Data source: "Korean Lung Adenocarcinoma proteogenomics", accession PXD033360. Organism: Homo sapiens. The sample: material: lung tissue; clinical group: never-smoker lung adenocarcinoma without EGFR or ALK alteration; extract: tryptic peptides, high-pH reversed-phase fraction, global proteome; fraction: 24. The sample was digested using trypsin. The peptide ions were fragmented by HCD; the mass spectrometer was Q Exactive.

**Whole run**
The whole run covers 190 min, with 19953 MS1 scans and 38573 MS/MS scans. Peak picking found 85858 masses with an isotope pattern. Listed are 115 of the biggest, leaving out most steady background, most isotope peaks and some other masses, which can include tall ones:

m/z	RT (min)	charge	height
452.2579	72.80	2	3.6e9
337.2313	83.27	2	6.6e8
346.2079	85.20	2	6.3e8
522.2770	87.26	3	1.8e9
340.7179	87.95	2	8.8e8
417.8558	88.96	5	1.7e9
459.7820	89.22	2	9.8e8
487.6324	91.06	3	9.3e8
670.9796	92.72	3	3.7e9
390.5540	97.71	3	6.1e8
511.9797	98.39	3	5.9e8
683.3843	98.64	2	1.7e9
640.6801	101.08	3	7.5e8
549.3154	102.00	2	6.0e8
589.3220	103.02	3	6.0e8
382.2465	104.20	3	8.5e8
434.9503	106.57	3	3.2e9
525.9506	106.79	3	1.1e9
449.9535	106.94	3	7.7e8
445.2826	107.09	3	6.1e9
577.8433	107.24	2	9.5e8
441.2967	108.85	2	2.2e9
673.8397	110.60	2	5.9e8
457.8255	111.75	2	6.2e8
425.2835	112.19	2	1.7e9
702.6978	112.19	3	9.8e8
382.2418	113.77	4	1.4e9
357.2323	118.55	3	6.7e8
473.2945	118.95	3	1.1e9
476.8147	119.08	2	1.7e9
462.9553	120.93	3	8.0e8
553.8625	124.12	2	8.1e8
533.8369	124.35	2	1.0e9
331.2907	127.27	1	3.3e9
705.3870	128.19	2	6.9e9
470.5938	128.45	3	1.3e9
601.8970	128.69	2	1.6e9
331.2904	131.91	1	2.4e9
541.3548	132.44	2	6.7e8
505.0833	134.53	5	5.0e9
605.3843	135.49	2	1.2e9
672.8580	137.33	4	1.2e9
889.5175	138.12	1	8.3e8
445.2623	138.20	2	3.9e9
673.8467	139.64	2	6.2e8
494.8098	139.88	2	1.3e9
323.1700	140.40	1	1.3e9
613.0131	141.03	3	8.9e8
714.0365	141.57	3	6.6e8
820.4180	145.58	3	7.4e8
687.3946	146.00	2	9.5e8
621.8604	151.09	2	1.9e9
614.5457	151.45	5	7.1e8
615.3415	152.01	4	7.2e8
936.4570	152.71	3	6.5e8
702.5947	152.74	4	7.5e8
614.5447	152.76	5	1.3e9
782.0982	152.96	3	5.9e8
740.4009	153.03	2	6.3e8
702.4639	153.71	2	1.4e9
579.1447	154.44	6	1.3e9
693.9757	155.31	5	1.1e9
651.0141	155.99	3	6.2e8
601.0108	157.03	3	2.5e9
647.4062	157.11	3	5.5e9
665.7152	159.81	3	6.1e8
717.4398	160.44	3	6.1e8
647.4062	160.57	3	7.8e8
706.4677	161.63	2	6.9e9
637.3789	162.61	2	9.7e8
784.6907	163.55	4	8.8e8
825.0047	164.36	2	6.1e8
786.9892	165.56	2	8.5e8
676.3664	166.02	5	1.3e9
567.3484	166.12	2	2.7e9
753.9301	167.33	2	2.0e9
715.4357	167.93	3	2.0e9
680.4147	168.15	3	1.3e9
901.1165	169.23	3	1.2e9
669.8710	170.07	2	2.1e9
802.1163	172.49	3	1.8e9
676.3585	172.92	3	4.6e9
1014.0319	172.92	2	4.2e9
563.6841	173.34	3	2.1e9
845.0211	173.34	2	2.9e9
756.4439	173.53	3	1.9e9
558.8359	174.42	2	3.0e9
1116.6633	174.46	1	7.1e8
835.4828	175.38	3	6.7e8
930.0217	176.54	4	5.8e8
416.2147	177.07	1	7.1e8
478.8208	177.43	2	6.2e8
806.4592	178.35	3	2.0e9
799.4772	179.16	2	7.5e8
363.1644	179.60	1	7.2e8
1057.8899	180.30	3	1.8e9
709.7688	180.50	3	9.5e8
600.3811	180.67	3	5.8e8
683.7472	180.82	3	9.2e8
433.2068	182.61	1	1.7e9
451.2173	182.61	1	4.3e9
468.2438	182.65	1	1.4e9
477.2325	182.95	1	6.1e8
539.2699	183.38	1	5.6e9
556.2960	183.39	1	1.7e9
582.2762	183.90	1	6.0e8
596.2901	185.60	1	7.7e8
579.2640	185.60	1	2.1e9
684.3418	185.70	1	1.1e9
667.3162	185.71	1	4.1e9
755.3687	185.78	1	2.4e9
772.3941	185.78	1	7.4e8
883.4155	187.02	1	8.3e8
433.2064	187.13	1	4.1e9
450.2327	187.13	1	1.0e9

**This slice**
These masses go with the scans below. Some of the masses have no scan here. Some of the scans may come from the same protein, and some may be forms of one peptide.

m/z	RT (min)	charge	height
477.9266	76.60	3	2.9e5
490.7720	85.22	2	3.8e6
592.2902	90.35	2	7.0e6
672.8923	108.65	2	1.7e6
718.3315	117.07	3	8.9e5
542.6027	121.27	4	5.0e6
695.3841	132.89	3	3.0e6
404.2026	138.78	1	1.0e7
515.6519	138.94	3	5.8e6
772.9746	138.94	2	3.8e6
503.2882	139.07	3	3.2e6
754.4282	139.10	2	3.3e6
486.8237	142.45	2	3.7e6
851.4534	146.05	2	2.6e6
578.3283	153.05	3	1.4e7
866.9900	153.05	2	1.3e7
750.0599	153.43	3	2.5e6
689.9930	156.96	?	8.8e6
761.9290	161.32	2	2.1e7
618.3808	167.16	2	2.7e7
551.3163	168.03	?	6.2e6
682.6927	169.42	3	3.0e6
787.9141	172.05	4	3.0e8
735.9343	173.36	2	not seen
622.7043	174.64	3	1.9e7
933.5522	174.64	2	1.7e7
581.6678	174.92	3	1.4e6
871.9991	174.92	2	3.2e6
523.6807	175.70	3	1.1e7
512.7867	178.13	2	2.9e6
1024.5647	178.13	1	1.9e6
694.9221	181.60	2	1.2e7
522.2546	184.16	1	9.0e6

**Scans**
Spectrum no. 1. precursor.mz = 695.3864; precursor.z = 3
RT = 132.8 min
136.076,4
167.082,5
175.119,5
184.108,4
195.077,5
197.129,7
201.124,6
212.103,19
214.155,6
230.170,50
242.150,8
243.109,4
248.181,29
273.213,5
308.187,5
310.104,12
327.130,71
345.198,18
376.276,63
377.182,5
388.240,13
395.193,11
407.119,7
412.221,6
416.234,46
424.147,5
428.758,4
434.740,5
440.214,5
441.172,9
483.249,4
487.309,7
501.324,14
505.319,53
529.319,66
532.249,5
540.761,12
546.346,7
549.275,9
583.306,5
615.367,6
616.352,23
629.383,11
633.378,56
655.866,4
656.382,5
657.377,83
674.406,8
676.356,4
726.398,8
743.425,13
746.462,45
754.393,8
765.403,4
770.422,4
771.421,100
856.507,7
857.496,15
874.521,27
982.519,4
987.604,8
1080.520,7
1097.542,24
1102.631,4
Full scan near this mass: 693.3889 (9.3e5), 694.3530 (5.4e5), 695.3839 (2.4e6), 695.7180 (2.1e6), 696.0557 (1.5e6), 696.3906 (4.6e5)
Possible identities:
  (tmt)-DAIQNPNDIQLQEK(tmt) - high
Protein: CYFIP-related Rac1 interactor A (CYRIA, Q9H0Q0)
Assignments: 771.421 b5, 657.377 b4, 327.130 PND internal, 529.319 b3, 376.276 y1, 633.378 y3, 505.319 y2, 230.170 intact tag, 416.234 b2, 746.462 y4, 874.521 y5, 1097.542 b8, 616.352 y3-NH3, 212.103 NP internal, 345.198 b1, 857.496 y5-NH3, 501.324 a3, 743.425 a5, 388.240 a2, 629.383 a4, 441.172 NPND internal, 754.393 b5-NH3, 987.604 y6, 242.150 IQ internal, 856.507 y5-H2O, 487.309 y2-H2O, 1080.520 b8-NH3, 615.367 y3-H2O, 214.155 IQ-CO internal, 308.187 y3-H2O^2+, 440.214 PNDI internal, 243.109 QN internal, 1102.631 y7, 428.758 y5-H2O^2+, 184.108 NP-CO internal, 982.519 b7

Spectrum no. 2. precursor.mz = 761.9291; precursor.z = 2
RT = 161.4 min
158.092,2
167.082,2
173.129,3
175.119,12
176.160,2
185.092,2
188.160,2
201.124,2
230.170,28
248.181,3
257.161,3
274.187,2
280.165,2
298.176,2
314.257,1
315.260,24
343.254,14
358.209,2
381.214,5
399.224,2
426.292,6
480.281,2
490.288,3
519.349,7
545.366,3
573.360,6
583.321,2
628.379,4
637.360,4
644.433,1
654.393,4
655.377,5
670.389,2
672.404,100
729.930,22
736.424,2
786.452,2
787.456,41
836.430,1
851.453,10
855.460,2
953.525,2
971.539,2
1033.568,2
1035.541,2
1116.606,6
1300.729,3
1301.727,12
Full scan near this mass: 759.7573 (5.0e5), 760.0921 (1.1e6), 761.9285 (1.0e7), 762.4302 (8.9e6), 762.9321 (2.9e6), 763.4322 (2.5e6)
Possible identities:
  (tmt)-IM(ox)FVDPSLTVR - high
Protein: Anterior gradient protein 2 homolog (AGR2, O95994) (or a close relative)
Assignments: 672.404 y6, 787.456 b5-CH4SO, 230.170 intact tag, 315.260 a1, 729.930 precursor-CH4SO^2+, 343.254 b1, 175.119 y1, 851.453 b5, 1116.606 y10-CH4SO, 573.360 b3-CH4SO, 426.292 b2-CH4SO, 655.377 y6-NH3, 654.393 y6-H2O, 637.360 b3, 173.129 SL-CO internal, 490.288 b2, 257.161 y2-NH3, 158.092 y1-NH3, 971.539 b7-CH4SO, 399.224 PSLT internal, 201.124 SL internal, 280.165 PSL-H2O internal, 736.424 b4, 358.209 y3-NH3, 274.187 y2, 185.092 PS internal, 1035.541 b7, 298.176 PSL internal, 1033.568 y9, 167.082 PS-H2O internal

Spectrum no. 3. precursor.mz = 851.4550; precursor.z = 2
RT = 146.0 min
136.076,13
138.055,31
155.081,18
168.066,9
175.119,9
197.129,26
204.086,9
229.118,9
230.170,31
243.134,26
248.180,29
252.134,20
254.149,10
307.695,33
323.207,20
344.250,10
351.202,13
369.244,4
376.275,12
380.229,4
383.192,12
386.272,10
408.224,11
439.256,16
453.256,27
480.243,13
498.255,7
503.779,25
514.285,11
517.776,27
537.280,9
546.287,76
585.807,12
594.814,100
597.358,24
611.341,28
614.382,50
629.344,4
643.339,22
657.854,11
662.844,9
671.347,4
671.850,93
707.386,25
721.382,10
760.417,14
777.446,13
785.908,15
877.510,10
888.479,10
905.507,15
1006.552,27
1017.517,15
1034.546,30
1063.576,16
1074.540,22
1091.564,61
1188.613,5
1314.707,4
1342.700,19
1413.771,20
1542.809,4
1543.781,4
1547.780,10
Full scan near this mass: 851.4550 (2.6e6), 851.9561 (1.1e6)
Possible identities:
  (tmt)-RLDYQEGPPGVEI - high
Protein: Inter-alpha-trypsin inhibitor heavy chain H4 (ITIH4, Q14624)
Assignments: 594.814 b8^2+, 671.850 b10^2+, 546.287 b7^2+, 1091.564 b7, 614.382 b3, 230.170 intact tag, 1034.546 b6, 611.341 y6, 1006.552 a6, 517.776 b6^2+, 243.134 y2-H2O, 597.358 b3-NH3, 643.339 b9^2+, 1074.540 b7-NH3, 252.134 GPP internal, 1342.700 b10, 155.081 GP internal, 1063.576 a7, 905.507 b5, 785.908 b12^2+, 1017.517 b6-NH3, 760.417 b4-NH3, 480.243 PPGVE internal, 777.446 b4, 136.076 immonium Y, 351.202 PPGV internal, 585.807 b8-H2O^2+, 383.192 PGVE internal, 514.285 y5, 721.382 b11^2+, 386.272 b1, 877.510 a5, 888.479 b5-NH3, 254.149 PGV internal, 537.280 b7-H2O^2+, 229.118 LD internal, 662.844 b10-H2O^2+, 1188.613 b8, 1314.707 a10

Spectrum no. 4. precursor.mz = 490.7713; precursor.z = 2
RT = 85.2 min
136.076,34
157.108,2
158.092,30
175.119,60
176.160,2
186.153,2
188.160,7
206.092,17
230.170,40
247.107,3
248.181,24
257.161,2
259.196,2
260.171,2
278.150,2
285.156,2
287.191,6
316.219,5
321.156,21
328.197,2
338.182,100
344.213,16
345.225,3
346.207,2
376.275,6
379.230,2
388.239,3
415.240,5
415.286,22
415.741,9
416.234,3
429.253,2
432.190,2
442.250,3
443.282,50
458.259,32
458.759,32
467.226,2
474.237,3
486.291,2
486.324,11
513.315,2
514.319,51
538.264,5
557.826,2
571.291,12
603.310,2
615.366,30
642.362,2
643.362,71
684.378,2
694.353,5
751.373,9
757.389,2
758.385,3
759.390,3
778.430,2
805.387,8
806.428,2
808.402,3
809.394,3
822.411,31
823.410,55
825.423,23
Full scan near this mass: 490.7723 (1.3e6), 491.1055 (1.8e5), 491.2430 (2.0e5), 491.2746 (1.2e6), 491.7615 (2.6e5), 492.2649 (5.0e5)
Possible identities:
  (tmt)-GGVAEYR - high
Protein: GMP reductase 1 (GMPR, P36959) (or a close relative)
Assignments: 338.182 y2, 643.362 b5, 175.119 y1, 514.319 b4, 443.282 b3, 230.170 intact tag, 136.076 immonium Y, 158.092 y1-NH3, 615.366 a5, 415.286 a3, 321.156 y2-NH3, 344.213 b2, 486.324 a4, 287.191 b1, 694.353 y6, 316.219 a2, 538.264 y4, 778.430 a6, 259.196 a1, 467.226 y3, 157.108 y1-H2O, 806.428 b6

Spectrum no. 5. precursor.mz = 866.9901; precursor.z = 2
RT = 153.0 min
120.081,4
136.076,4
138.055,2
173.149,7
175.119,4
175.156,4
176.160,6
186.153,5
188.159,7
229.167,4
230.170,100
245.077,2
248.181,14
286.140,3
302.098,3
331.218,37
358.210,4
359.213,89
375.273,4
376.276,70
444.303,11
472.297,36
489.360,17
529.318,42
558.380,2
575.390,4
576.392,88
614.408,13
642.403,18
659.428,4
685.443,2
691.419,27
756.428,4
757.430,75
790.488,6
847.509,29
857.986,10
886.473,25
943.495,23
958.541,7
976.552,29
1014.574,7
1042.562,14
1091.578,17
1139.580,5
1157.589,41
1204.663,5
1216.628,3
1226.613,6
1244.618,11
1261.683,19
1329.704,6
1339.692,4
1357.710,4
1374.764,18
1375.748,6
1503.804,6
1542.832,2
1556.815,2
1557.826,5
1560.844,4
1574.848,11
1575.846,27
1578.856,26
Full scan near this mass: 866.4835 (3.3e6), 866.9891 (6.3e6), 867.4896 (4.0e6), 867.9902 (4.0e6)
Possible identities:
  (tmt)-ELGLDEGVDSLK(tmt) - high
Protein: DnaJ homolog subfamily C member 9 (DNAJC9, Q8WXX5)
Assignments: 230.170 intact tag, 359.213 b1, 576.392 y3, 757.430 b5, 376.276 y1, 529.318 b3, 1157.589 b9, 331.218 a1, 472.297 b2, 976.552 y7, 847.509 y6, 691.419 y4, 886.473 b6, 943.495 b7, 1261.683 y10, 642.403 b4, 1374.764 y11, 489.360 y2, 1091.578 y8, 1042.562 b8, 614.408 a4, 1244.618 b10, 444.303 a2, 857.986 precursor-H2O^2+, 958.541 y7-H2O, 1329.704 a11, 1226.613 b10-H2O, 790.488 y5, 1204.663 y9, 1139.580 b9-H2O, 1357.710 b11, 1339.692 b11-H2O, 302.098 DEG internal, 286.140 GLD internal, 1216.628 a10, 245.077 DE internal, 558.380 y3-H2O

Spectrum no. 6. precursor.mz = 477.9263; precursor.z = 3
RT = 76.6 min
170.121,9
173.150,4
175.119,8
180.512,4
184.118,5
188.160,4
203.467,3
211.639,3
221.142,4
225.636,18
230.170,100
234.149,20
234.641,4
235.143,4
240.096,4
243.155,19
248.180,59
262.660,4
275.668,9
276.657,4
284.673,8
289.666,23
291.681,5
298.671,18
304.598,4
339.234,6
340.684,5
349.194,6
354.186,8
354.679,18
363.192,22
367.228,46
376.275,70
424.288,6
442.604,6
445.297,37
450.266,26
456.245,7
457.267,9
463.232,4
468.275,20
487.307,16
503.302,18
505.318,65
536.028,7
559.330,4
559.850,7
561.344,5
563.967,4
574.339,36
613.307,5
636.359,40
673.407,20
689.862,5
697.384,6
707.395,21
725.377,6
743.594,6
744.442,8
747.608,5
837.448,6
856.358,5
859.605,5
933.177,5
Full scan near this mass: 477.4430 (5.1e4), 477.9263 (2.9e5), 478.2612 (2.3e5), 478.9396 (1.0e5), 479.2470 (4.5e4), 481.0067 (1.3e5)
Possible identities:
  (tmt)-HTQEAMEK(tmt) - high
Protein: Proto-oncogene vav (VAV1, P15498)
Assignments: 230.170 intact tag, 376.275 y1, 505.318 y2, 367.228 b1, 636.359 y3, 450.266 b2-H2O, 289.666 b3-H2O^2+, 363.192 b4^2+, 707.395 y4, 468.275 b2, 354.679 b4-NH3^2+, 225.636 b2-H2O^2+, 298.671 b3^2+, 487.307 y2-H2O, 354.186 b4-H2O^2+, 697.384 a4, 725.377 b4, 339.234 a1, 184.118 b1^2+, 234.641 b2^2+

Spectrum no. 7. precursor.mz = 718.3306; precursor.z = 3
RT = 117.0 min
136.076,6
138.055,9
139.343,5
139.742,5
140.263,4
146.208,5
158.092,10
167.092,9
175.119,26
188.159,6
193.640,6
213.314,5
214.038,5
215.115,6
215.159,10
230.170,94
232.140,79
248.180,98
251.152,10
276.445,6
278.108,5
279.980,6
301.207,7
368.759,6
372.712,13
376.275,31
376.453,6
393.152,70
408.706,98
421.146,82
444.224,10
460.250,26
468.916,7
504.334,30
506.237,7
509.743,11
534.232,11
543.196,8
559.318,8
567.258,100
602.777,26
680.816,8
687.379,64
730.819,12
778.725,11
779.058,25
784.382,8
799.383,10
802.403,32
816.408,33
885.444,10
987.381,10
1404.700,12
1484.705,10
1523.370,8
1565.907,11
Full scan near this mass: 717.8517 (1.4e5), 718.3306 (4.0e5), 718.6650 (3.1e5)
Possible identities:
  (tmt)-RDAEDAMDAM(ox)DGAVLDGR - high
Protein: Serine/arginine-rich splicing factor 2 (SRSF2, Q01130)
Assignments: 567.258 b8^2+, 408.706 b5^2+, 230.170 intact tag, 232.140 y2, 687.379 y7, 816.408 b5, 802.403 y8, 602.777 b9^2+, 175.119 y1, 460.250 y4, 509.743 b7^2+, 251.152 b2^2+, 444.224 b6^2+, 799.383 b5-NH3, 885.444 y9-CH4SO, 158.092 y1-NH3, 559.318 y5, 215.115 y2-NH3, 193.640 b1^2+

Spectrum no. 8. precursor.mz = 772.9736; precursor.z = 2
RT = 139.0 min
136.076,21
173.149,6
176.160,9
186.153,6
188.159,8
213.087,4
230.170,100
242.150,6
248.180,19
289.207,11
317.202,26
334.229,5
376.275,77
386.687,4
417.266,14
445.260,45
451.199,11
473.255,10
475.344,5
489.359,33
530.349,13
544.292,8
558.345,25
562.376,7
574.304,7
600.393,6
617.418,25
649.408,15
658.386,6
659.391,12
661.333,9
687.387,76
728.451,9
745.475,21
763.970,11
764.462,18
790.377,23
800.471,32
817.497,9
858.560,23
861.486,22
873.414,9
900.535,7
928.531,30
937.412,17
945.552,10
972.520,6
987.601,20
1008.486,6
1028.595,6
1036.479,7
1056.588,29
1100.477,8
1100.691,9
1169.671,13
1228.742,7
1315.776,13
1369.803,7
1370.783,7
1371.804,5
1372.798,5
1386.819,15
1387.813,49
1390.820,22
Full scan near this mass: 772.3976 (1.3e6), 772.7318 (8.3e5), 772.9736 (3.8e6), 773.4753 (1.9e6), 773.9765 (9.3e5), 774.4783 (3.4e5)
Possible identities:
  (tmt)-SQLELQQLK(tmt) - high
Protein: Breast cancer anti-estrogen resistance protein 1 (BCAR1, P56945)
Assignments: 230.170 intact tag, 376.275 y1, 687.387 b4, 445.260 b2, 489.359 y2, 800.471 b5, 928.531 b6, 1056.588 b7, 317.202 b1, 617.418 y3, 558.345 b3, 858.560 y5, 745.475 y4, 987.601 y6, 764.462 precursor-NH3^2+, 417.266 a2, 1169.671 b8, 530.349 a3, 659.391 a4, 763.970 precursor-H2O^2+, 289.207 a1, 728.451 y4-NH3, 1100.691 y7, 1228.742 y8, 900.535 a6, 242.150 QL internal, 600.393 y3-NH3, 1028.595 a7

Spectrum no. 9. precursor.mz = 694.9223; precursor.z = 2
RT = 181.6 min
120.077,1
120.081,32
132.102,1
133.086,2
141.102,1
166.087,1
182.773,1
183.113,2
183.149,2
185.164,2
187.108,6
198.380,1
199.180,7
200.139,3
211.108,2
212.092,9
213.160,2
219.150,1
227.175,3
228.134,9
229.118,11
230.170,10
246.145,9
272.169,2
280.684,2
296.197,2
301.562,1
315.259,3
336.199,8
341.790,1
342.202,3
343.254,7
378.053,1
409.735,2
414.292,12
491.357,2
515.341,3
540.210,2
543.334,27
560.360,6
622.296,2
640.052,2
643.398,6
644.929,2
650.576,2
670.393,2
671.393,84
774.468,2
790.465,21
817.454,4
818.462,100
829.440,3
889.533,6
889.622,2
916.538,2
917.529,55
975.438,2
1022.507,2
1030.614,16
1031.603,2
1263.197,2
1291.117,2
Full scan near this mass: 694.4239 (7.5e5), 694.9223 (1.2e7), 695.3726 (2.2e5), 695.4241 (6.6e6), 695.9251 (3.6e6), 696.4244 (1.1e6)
Possible identities:
  (tmt)-LAEQFVLLNL - high
Protein: Anterior gradient protein 2 homolog (AGR2, O95994)
Assignments: 818.462 b5, 671.393 b4, 917.529 b6, 120.081 immonium F, 543.334 b3, 790.465 a5, 1030.614 b7, 414.292 b2, 229.118 y2-NH3, 230.170 intact tag, 228.134 y2-H2O, 246.145 y2, 199.180 LL-CO internal, 343.254 b1, 889.533 a6, 643.398 a4, 315.259 a1, 227.175 LL internal, 515.341 a3, 342.202 y3-NH3, 213.160 VL internal, 185.164 VL-CO internal, 132.102 y1

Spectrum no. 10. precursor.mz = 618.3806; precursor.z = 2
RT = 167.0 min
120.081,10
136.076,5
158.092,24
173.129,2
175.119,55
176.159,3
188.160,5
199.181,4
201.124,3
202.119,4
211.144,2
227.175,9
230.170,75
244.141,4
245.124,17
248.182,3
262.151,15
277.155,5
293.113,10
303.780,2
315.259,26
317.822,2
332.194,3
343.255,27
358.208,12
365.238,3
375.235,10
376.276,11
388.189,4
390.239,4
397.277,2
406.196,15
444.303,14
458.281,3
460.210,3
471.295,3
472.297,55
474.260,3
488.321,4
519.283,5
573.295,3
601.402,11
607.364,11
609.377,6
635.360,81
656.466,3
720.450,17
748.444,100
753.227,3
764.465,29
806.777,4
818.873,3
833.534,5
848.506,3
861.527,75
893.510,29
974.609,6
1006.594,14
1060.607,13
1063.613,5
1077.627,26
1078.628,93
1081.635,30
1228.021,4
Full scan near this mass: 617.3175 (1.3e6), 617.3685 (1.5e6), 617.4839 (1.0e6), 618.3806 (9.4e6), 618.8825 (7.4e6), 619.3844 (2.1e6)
Possible identities:
  (tmt)-LEYLLLSR - high
Protein: Insulin-like growth factor-binding protein complex acid labile subunit (IGFALS, P35858)
Assignments: 748.444 b4, 635.360 b3, 230.170 intact tag, 861.527 b5, 472.297 b2, 175.119 y1, 764.465 y6, 893.510 y7, 343.255 b1, 315.259 a1, 158.092 y1-NH3, 245.124 y2-NH3, 720.450 a4, 262.151 y2, 406.196 EYL internal, 444.303 a2, 358.208 y3-NH3, 601.402 y5, 607.364 a3, 375.235 y3, 293.113 EY internal, 227.175 LL internal, 609.377 precursor-H2O^2+, 974.609 b6, 519.283 EYLL internal, 833.534 a5, 136.076 immonium Y, 277.155 YL internal, 488.321 y4, 390.239 YLL internal, 244.141 y2-H2O, 199.181 LL-CO internal, 388.189 EYL-H2O internal, 201.124 LS internal, 471.295 y4-NH3, 173.129 LS-CO internal

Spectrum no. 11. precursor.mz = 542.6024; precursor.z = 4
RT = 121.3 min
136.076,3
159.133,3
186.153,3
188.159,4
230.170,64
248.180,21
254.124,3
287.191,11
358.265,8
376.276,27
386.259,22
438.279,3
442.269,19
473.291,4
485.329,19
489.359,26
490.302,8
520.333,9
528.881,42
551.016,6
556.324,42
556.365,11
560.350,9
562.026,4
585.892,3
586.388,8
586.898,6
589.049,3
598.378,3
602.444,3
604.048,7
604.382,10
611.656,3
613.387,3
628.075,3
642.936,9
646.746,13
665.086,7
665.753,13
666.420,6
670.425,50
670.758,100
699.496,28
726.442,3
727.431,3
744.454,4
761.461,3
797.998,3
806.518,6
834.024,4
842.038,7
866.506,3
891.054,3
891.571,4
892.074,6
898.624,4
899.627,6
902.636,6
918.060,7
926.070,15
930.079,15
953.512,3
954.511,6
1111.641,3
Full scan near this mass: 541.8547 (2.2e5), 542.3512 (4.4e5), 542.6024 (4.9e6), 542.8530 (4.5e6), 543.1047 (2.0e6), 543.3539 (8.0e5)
Possible identities:
  (tmt)-GVVAGGGRIDK(tmt)PILK(tmt) - high
Protein: Large ribosomal subunit protein uL2 (RPL8, P62917)
Assignments: 230.170 intact tag, 528.881 y5^2+, 556.324 b10^2+, 699.496 y4, 376.276 y1, 489.359 y2, 386.259 b2, 442.269 b8^2+, 485.329 b3, 556.365 b4, 287.191 b1, 560.350 b13^3+, 642.936 y7^2+, 490.302 b11^3+, 358.265 a2, 586.388 y6^2+, 842.038 y12^2+, 892.074 y13^2+ isotope, 806.518 y11^2+, 473.291 DK(tmt) internal, 891.571 y13^2+, 602.444 y3, 613.387 b5, 1111.641 b10, 797.998 y11-NH3^2+, 726.442 b11-NH3^2+, 866.506 b8-NH3, 727.431 b7

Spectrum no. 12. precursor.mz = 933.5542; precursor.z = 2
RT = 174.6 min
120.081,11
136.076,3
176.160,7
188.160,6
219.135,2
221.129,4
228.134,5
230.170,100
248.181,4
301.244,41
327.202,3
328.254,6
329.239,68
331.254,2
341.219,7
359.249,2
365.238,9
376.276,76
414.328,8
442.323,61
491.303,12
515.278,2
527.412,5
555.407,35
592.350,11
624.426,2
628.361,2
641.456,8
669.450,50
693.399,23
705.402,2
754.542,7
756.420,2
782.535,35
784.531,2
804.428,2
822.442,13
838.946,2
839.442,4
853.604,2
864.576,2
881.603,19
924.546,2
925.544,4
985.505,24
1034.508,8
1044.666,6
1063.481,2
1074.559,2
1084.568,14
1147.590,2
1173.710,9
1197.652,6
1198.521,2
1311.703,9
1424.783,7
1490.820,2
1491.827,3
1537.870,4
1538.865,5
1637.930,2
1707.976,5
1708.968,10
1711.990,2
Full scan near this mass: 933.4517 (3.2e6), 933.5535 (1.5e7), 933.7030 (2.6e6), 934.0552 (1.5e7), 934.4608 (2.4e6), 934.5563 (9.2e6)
Possible identities:
  (tmt)-VLLNLVYETTDK(tmt) - high
Protein: Anterior gradient protein 2 homolog (AGR2, O95994)
Assignments: 230.170 intact tag, 376.276 y1, 329.239 b1, 442.323 b2, 669.450 b4, 301.244 a1, 555.407 b3, 782.535 b5, 985.505 y6, 693.399 y4, 881.603 b6, 1084.568 y7, 822.442 y5, 491.303 y2, 592.350 y3, 1311.703 y9, 1173.710 b8, 641.456 a4, 414.328 a2, 341.219 LLN internal, 1424.783 y10, 754.542 a5, 1197.652 y8, 1044.666 b7, 1538.865 y11 isotope, 228.134 LN internal, 527.412 a3, 1537.870 y11, 136.076 immonium Y, 327.202 NLV internal, 804.428 y5-H2O, 853.604 a6, 359.249 y1-NH3, 924.546 precursor-H2O^2+, 1490.820 b11, 864.576 b6-NH3

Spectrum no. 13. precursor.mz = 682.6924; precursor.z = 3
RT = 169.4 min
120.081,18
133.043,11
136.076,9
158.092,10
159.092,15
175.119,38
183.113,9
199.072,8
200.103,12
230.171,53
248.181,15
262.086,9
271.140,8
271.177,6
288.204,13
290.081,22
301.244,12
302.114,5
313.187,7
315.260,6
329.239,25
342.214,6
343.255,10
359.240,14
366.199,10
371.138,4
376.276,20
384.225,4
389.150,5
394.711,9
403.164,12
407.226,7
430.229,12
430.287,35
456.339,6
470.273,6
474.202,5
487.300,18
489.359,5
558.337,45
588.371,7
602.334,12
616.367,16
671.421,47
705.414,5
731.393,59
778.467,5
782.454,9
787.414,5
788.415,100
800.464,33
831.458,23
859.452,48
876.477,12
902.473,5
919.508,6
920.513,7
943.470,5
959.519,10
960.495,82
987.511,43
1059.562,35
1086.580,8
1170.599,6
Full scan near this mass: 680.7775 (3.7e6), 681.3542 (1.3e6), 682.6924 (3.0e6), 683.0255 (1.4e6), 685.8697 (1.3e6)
Possible identities:
  (tmt)-VTWDGAQVC(cam)ELAQALR - high
Protein: Proto-oncogene vav (VAV1, P15498)
Assignments: 788.415 b5, 960.495 y8, 731.393 b4, 230.171 intact tag, 859.452 b6, 671.421 y6, 558.337 y5, 987.511 b7, 175.119 y1, 1059.562 y9, 430.287 b2, 800.464 y7, 329.239 b1, 831.458 a6, 290.081 C(cam)E internal, 487.300 y4, 616.367 b3, 159.092 immonium W, 359.240 y3, 288.204 y2, 200.103 AQ internal, 403.164 TWD internal, 301.244 a1, 133.043 immonium C(cam), 959.519 a7, 158.092 y1-NH3, 262.086 C(cam)E-CO internal, 782.454 y7-H2O, 271.140 AQA internal, 1086.580 b8, 313.187 LAQ internal, 588.371 a3, 342.214 y3-NH3, 271.177 y2-NH3, 470.273 y4-NH3, 1170.599 y10-NH3, 474.202 C(cam)ELA internal, 943.470 y8-NH3, 389.150 VC(cam)E internal, 302.114 WD internal, 384.225 LAQA internal, 371.138 VC(cam)E-H2O internal

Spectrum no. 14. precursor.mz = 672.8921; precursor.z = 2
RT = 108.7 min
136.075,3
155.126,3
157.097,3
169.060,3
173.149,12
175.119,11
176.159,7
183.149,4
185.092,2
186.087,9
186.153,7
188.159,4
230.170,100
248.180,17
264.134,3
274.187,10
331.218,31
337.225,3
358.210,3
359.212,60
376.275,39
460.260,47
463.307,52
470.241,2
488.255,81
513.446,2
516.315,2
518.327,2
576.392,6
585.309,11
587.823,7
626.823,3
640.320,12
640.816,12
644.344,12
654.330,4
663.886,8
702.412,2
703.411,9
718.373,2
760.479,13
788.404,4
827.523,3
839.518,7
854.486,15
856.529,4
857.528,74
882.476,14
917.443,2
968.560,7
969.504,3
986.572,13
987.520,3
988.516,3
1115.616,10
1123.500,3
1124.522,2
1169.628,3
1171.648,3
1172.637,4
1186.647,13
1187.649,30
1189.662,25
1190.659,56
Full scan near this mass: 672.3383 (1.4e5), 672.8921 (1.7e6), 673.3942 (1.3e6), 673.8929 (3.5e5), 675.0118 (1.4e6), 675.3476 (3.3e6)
Possible identities:
  (tmt)-EEPSPISK(tmt) - high
Protein: Myocardin-related transcription factor B (MRTFB, Q9ULH7)
Assignments: 230.170 intact tag, 488.255 b2, 857.528 y6, 359.212 b1, 463.307 y2, 460.260 a2, 376.275 y1, 331.218 a1, 854.486 a6, 882.476 b6, 986.572 y7, 760.479 y5, 585.309 b3, 663.886 precursor-H2O^2+, 968.560 y7-H2O, 839.518 y6-H2O, 576.392 y3, 654.330 b4-H2O, 337.225 y4^2+, 969.504 b7, 157.097 PS-CO internal, 185.092 PS internal, 470.241 b2-H2O

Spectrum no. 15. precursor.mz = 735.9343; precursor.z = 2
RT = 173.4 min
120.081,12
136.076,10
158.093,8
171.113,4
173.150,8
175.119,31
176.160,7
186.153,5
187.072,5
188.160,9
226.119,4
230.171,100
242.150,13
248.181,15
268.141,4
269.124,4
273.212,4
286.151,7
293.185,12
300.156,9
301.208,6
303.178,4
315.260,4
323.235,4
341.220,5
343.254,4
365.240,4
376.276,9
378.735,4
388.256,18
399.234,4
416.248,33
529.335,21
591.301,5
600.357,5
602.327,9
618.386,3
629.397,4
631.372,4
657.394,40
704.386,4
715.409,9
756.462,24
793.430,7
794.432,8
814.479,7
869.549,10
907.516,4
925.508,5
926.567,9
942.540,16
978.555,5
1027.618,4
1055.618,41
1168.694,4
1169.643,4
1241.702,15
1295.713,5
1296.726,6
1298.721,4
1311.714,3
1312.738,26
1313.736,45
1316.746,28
Possible identities:
  (tmt)-WLQVLGELQR - high
Protein: Serine/threonine-protein kinase MRCK gamma (CDC42BPG, Q6DT37)
Assignments: 230.171 intact tag, 1055.618 b7, 657.394 b3, 416.248 b1, 175.119 y1, 756.462 b4, 529.335 b2, 388.256 a1, 942.540 y8, 242.150 LQ internal, 869.549 b5, 300.156 LGE internal, 926.567 b6, 715.409 y6, 602.327 y5, 158.093 y1-NH3, 286.151 y2-NH3, 814.479 y7, 341.220 LQV internal, 925.508 y8-NH3, 187.072 GE internal, 629.397 a3, 1027.618 a7, 171.113 LG internal, 399.234 y3-NH3, 303.178 y2, 1168.694 b8

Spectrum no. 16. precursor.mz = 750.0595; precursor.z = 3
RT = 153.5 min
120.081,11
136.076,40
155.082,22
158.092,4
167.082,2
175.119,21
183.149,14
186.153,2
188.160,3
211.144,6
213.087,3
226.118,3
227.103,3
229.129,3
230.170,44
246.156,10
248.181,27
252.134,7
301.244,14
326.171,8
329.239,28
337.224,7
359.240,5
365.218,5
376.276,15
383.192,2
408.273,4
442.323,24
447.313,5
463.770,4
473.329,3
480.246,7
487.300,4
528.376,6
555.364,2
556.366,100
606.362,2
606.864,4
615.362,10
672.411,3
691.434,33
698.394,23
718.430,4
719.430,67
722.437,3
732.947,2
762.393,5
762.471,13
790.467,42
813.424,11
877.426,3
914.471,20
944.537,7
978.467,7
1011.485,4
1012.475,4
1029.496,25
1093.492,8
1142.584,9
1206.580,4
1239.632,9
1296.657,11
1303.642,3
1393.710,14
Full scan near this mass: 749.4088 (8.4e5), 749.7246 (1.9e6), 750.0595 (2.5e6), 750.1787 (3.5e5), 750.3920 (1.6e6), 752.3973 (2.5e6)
Possible identities: unassigned

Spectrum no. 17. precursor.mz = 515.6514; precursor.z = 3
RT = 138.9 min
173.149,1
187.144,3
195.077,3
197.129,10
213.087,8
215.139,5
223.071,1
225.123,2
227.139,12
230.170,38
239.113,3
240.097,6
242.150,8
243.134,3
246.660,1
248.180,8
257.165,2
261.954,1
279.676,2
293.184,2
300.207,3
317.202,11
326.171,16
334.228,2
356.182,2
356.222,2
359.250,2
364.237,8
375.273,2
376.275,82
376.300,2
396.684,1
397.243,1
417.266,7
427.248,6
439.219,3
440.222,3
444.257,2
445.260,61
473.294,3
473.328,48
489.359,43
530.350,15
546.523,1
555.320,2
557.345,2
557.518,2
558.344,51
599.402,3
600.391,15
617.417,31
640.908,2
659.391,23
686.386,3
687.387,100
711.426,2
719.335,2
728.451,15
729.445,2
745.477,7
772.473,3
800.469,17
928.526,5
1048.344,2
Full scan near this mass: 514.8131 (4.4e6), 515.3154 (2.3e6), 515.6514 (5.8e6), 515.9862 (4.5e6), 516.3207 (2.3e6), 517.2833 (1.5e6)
The same neutral mass as scan 8, at another charge and at about the same time. Recurring here: scan 8's b3, b4, b5, b6, y1, y2, y3 and y4.
Possible identities:
  (tmt)-SQLELQQLK(tmt) - high
Protein: Breast cancer anti-estrogen resistance protein 1 (BCAR1, P56945)
Assignments: 687.387 b4, 376.275 y1, 445.260 b2, 558.344 b3, 489.359 y2, 230.170 intact tag, 617.417 y3, 659.391 a4, 800.469 b5, 530.350 a3, 728.451 y4-NH3, 600.391 y3-NH3, 317.202 b1, 242.150 QL internal, 745.477 y4, 417.266 a2, 427.248 b2-H2O, 215.139 LE-CO internal, 928.526 b6, 772.473 a5, 243.134 LE internal, 359.250 y1-NH3, 225.123 LE-H2O internal

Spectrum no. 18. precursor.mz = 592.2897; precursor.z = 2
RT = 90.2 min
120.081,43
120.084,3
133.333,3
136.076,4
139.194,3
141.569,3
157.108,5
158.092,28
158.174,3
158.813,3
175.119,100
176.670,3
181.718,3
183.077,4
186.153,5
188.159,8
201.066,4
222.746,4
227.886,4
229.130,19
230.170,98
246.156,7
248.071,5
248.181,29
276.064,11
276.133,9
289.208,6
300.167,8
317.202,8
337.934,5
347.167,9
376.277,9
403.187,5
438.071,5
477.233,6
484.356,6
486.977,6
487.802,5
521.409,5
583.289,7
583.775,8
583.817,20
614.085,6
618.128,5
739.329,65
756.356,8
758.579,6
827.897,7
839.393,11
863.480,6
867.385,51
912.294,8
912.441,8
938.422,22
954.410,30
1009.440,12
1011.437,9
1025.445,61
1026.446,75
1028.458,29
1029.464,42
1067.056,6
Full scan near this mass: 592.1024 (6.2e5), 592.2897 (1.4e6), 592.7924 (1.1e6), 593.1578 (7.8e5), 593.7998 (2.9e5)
Possible identities:
  (tmt)-SC(cam)DFQAAR - high
Protein: Protein 4.2 (EPB42, P16452)
Assignments: 175.119 y1, 230.170 intact tag, 739.329 b4, 867.385 b5, 120.081 immonium F, 158.092 y1-NH3, 938.422 b6, 229.130 y2-NH3, 839.393 a5, 317.202 b1, 583.775 precursor-NH3^2+, 300.167 y3-NH3, 583.289 precursor-H2O^2+, 246.156 y2, 477.233 b2, 289.208 a1, 157.108 y1-H2O

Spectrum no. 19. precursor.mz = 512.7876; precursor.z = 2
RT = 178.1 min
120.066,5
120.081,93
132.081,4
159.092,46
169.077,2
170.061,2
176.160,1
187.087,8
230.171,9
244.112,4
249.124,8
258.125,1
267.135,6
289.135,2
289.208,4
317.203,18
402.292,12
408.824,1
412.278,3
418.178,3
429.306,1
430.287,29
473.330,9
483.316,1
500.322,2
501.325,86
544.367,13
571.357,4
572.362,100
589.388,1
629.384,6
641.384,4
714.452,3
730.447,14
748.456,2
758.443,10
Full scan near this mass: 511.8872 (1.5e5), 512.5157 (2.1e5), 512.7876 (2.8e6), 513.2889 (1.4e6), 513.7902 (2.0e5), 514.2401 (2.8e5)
Possible identities:
  (tmt)-SIAAWFT - high
Protein: 3-galactosyl-N-acetylglucosaminide 4-alpha-L-fucosyltransferase FUT3 (FUT3, P21217) (or a close relative)
Assignments: 572.362 b4, 120.081 immonium F, 501.325 b3, 159.092 immonium W, 430.287 b2, 317.203 b1, 730.447 a5, 544.367 a4, 402.292 a2, 758.443 b5, 473.330 a3, 230.171 intact tag, 249.124 y2-H2O, 267.135 y2, 120.066 y1, 289.208 a1, 412.278 b2-H2O, 258.125 AW internal, 483.316 b3-H2O

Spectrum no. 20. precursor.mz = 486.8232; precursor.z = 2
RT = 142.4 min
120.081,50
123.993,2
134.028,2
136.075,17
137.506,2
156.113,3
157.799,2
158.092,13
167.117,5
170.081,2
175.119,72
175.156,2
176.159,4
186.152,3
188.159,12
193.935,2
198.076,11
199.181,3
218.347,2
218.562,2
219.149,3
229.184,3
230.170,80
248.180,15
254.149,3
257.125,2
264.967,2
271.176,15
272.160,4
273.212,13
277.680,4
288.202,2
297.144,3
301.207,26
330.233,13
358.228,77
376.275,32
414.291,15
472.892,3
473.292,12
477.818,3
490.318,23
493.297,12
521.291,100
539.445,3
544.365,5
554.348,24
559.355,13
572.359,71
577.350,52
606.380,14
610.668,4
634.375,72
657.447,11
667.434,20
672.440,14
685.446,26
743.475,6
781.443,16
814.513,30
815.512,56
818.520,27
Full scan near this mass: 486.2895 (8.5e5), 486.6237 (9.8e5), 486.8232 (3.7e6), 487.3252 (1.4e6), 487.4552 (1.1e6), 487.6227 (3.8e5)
Possible identities:
  (tmt)-ALASLIR - low
  (tmt)-AITGILR - very low
  (tmt)-AIASLLR - very low
  (tmt)-ALASILR - very low
Protein: Carboxypeptidase Q (CPQ, Q9Y646) (or a close relative), if the peptide is right
Assignments under the best match: 230.170 intact tag, 175.119 y1, 572.359 b4, 301.207 b1, 685.446 b5, 554.348 b4-H2O, 667.434 b5-H2O, 271.176 y2-NH3, 414.291 b2, 672.440 y6, 273.212 a1, 559.355 y5, 158.092 y1-NH3, 657.447 a5, 544.365 a4, 272.160 LAS internal, 477.818 precursor-H2O^2+, 254.149 LAS-H2O internal, 288.202 y2

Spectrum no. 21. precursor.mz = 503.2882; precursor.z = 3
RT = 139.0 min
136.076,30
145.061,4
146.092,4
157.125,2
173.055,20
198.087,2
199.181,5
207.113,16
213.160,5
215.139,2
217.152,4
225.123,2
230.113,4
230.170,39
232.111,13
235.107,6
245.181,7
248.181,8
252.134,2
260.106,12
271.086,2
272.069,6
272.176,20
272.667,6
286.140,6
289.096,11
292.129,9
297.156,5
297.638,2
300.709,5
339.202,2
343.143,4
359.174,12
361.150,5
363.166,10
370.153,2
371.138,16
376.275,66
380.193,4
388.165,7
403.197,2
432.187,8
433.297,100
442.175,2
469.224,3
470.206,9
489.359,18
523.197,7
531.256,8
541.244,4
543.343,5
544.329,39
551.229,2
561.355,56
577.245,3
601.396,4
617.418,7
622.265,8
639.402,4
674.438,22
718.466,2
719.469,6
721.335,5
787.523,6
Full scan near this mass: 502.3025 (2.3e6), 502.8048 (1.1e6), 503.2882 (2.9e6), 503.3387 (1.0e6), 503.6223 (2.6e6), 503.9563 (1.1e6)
Possible identities:
  AYQC(cam)VVLLQGK(tmt) - high
Protein: Arginine--tRNA ligase, cytoplasmic (RARS1, P54136)
Assignments: 433.297 y2, 376.275 y1, 561.355 y3, 230.170 intact tag, 544.329 y3-NH3, 136.076 immonium Y, 674.438 y4, 207.113 a2, 232.111 C(cam)V-CO internal, 260.106 C(cam)V internal, 359.174 C(cam)VV internal, 289.096 QC(cam) internal, 363.166 b3, 292.129 YQ internal, 622.265 b5, 523.197 b4, 388.165 QC(cam)V internal, 272.667 y3-NH3^2+, 787.523 y5, 235.107 b2, 543.343 y3-H2O, 213.160 VL internal, 721.335 b6, 217.152 y2^2+, 551.229 YQC(cam)V internal

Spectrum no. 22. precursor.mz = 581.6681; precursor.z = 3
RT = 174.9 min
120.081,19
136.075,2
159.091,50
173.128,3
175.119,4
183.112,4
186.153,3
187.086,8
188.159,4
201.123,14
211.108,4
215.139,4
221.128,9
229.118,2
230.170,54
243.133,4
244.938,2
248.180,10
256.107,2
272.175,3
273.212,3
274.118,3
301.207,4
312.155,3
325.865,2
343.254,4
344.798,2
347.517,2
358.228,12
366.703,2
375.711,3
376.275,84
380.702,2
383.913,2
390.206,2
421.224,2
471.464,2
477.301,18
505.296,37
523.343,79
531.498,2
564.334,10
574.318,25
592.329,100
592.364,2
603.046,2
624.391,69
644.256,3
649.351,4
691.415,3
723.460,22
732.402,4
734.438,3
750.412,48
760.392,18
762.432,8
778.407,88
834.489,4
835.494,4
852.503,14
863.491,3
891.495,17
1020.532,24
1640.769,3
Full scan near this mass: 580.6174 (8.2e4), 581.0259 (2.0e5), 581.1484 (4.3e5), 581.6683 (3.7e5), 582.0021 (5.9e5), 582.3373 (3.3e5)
Possible identities:
  (tmt)-AGFSWIEVTFK(tmt) - high
Protein: Inter-alpha-trypsin inhibitor heavy chain H4 (ITIH4, Q14624)
Assignments: 592.329 b4, 778.407 b5, 376.275 y1, 523.343 y2, 624.391 y3, 230.170 intact tag, 159.091 immonium W, 750.412 a5, 505.296 b3, 574.318 b4-H2O, 1020.532 b7, 723.460 y4, 120.081 immonium F, 760.392 b5-H2O, 477.301 a3, 891.495 b6, 852.503 y5, 201.123 VT internal, 358.228 b2, 564.334 a4, 243.133 IE internal, 301.207 b1, 215.139 IE-CO internal, 211.108 EV-H2O internal, 183.112 VT-H2O internal, 835.494 y5-H2O isotope, 834.489 y5-H2O, 863.491 a6, 173.128 VT-CO internal, 273.212 a1, 274.118 SW internal, 256.107 SW-H2O internal, 229.118 EV internal

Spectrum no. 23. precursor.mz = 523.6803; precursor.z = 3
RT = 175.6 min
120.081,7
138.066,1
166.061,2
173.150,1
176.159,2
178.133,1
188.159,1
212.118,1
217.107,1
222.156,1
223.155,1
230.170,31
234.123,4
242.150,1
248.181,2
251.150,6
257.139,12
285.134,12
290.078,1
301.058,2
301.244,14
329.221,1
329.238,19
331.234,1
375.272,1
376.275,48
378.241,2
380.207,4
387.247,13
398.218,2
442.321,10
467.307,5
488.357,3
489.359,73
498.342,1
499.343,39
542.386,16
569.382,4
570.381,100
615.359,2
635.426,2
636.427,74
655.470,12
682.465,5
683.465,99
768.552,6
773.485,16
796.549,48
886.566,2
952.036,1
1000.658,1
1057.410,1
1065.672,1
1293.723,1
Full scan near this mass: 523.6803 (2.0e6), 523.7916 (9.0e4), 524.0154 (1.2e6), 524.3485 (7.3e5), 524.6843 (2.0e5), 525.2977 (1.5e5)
Possible identities:
  (tmt)-VLGALLHFLK(tmt) - high
Protein: Protein 4.2 (EPB42, P16452)
Assignments: 570.381 b4, 683.465 b5, 636.427 y3, 489.359 y2, 796.549 b6, 376.275 y1, 499.343 b3, 230.170 intact tag, 329.238 b1, 542.386 a4, 773.485 y4, 301.244 a1, 387.247 y4^2+, 285.134 HF internal, 257.139 HF-CO internal, 655.470 a5, 442.321 b2, 120.081 immonium F, 251.150 LH internal, 768.552 a6, 467.307 b7^2+, 398.218 LHF internal, 886.566 y5, 242.150 LGA internal, 223.155 LH-CO internal

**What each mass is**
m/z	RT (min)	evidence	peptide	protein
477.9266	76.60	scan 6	(tmt)-HTQEAMEK(tmt)	VAV1
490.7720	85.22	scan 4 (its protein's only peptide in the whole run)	(tmt)-GGVAEYR	GMPR (or a close relative) (rests on one peptide)
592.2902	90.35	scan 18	(tmt)-SC(cam)DFQAAR	EPB42
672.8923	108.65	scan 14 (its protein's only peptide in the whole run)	(tmt)-EEPSPISK(tmt)	MRTFB (rests on one peptide)
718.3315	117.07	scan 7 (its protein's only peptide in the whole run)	(tmt)-RDAEDAMDAM(ox)DGAVLDGR	SRSF2 (rests on one peptide)
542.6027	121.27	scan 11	(tmt)-GVVAGGGRIDK(tmt)PILK(tmt)	RPL8
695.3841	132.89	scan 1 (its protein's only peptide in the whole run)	(tmt)-DAIQNPNDIQLQEK(tmt)	CYRIA (rests on one peptide)
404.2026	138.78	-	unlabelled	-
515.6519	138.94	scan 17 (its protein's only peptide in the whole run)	(tmt)-SQLELQQLK(tmt)	BCAR1 (rests on one peptide)
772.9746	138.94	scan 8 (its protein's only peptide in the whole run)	(tmt)-SQLELQQLK(tmt)	BCAR1 (rests on one peptide)
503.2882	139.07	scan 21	AYQC(cam)VVLLQGK(tmt)	RARS1
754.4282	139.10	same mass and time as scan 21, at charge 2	AYQC(cam)VVLLQGK(tmt)	RARS1
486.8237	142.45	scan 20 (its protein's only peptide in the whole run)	(tmt)-ALASLIR (only a guess)	CPQ (or a close relative), if the peptide is right (rests on one peptide)
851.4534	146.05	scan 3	(tmt)-RLDYQEGPPGVEI	ITIH4
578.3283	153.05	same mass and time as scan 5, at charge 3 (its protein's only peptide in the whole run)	(tmt)-ELGLDEGVDSLK(tmt)	DNAJC9 (rests on one peptide)
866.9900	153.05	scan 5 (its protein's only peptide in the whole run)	(tmt)-ELGLDEGVDSLK(tmt)	DNAJC9 (rests on one peptide)
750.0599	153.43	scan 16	unlabelled	-
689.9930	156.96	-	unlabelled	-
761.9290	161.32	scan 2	(tmt)-IM(ox)FVDPSLTVR	AGR2 (or a close relative)
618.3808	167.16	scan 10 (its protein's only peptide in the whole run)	(tmt)-LEYLLLSR	IGFALS (rests on one peptide)
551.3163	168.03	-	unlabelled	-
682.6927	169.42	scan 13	(tmt)-VTWDGAQVC(cam)ELAQALR	VAV1
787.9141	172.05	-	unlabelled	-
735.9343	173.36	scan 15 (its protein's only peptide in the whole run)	(tmt)-WLQVLGELQR	CDC42BPG (rests on one peptide)
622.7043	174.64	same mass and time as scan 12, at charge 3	(tmt)-VLLNLVYETTDK(tmt)	AGR2
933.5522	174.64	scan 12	(tmt)-VLLNLVYETTDK(tmt)	AGR2
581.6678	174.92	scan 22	(tmt)-AGFSWIEVTFK(tmt)	ITIH4
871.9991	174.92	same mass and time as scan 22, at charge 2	(tmt)-AGFSWIEVTFK(tmt)	ITIH4
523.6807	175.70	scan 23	(tmt)-VLGALLHFLK(tmt)	EPB42
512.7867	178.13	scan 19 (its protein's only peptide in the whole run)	(tmt)-SIAAWFT	FUT3 (or a close relative) (rests on one peptide)
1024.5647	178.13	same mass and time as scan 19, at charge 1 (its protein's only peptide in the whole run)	(tmt)-SIAAWFT	FUT3 (or a close relative) (rests on one peptide)
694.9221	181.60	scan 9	(tmt)-LAEQFVLLNL	AGR2
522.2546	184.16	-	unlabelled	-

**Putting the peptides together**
- Scans 2, 9 and 12: 3 peptides of Anterior gradient protein 2 homolog (AGR2, O95994). These scans cover residues 100-116 and 128-138 of its 175 residues. 1 of the peptides could also come from a close relative.
- Scans 3 and 22: 2 peptides of Inter-alpha-trypsin inhibitor heavy chain H4 (ITIH4, Q14624). These scans cover residues 778-788 and 911-923 of its 930 residues.
- Scans 6 and 13: 2 peptides of Proto-oncogene vav (VAV1, P15498). These scans cover residues 23-38 and 346-353 of its 845 residues.
- Scans 18 and 23: 2 peptides of Protein 4.2 (EPB42, P16452). These scans cover residues 9-16 and 214-223 of its 691 residues.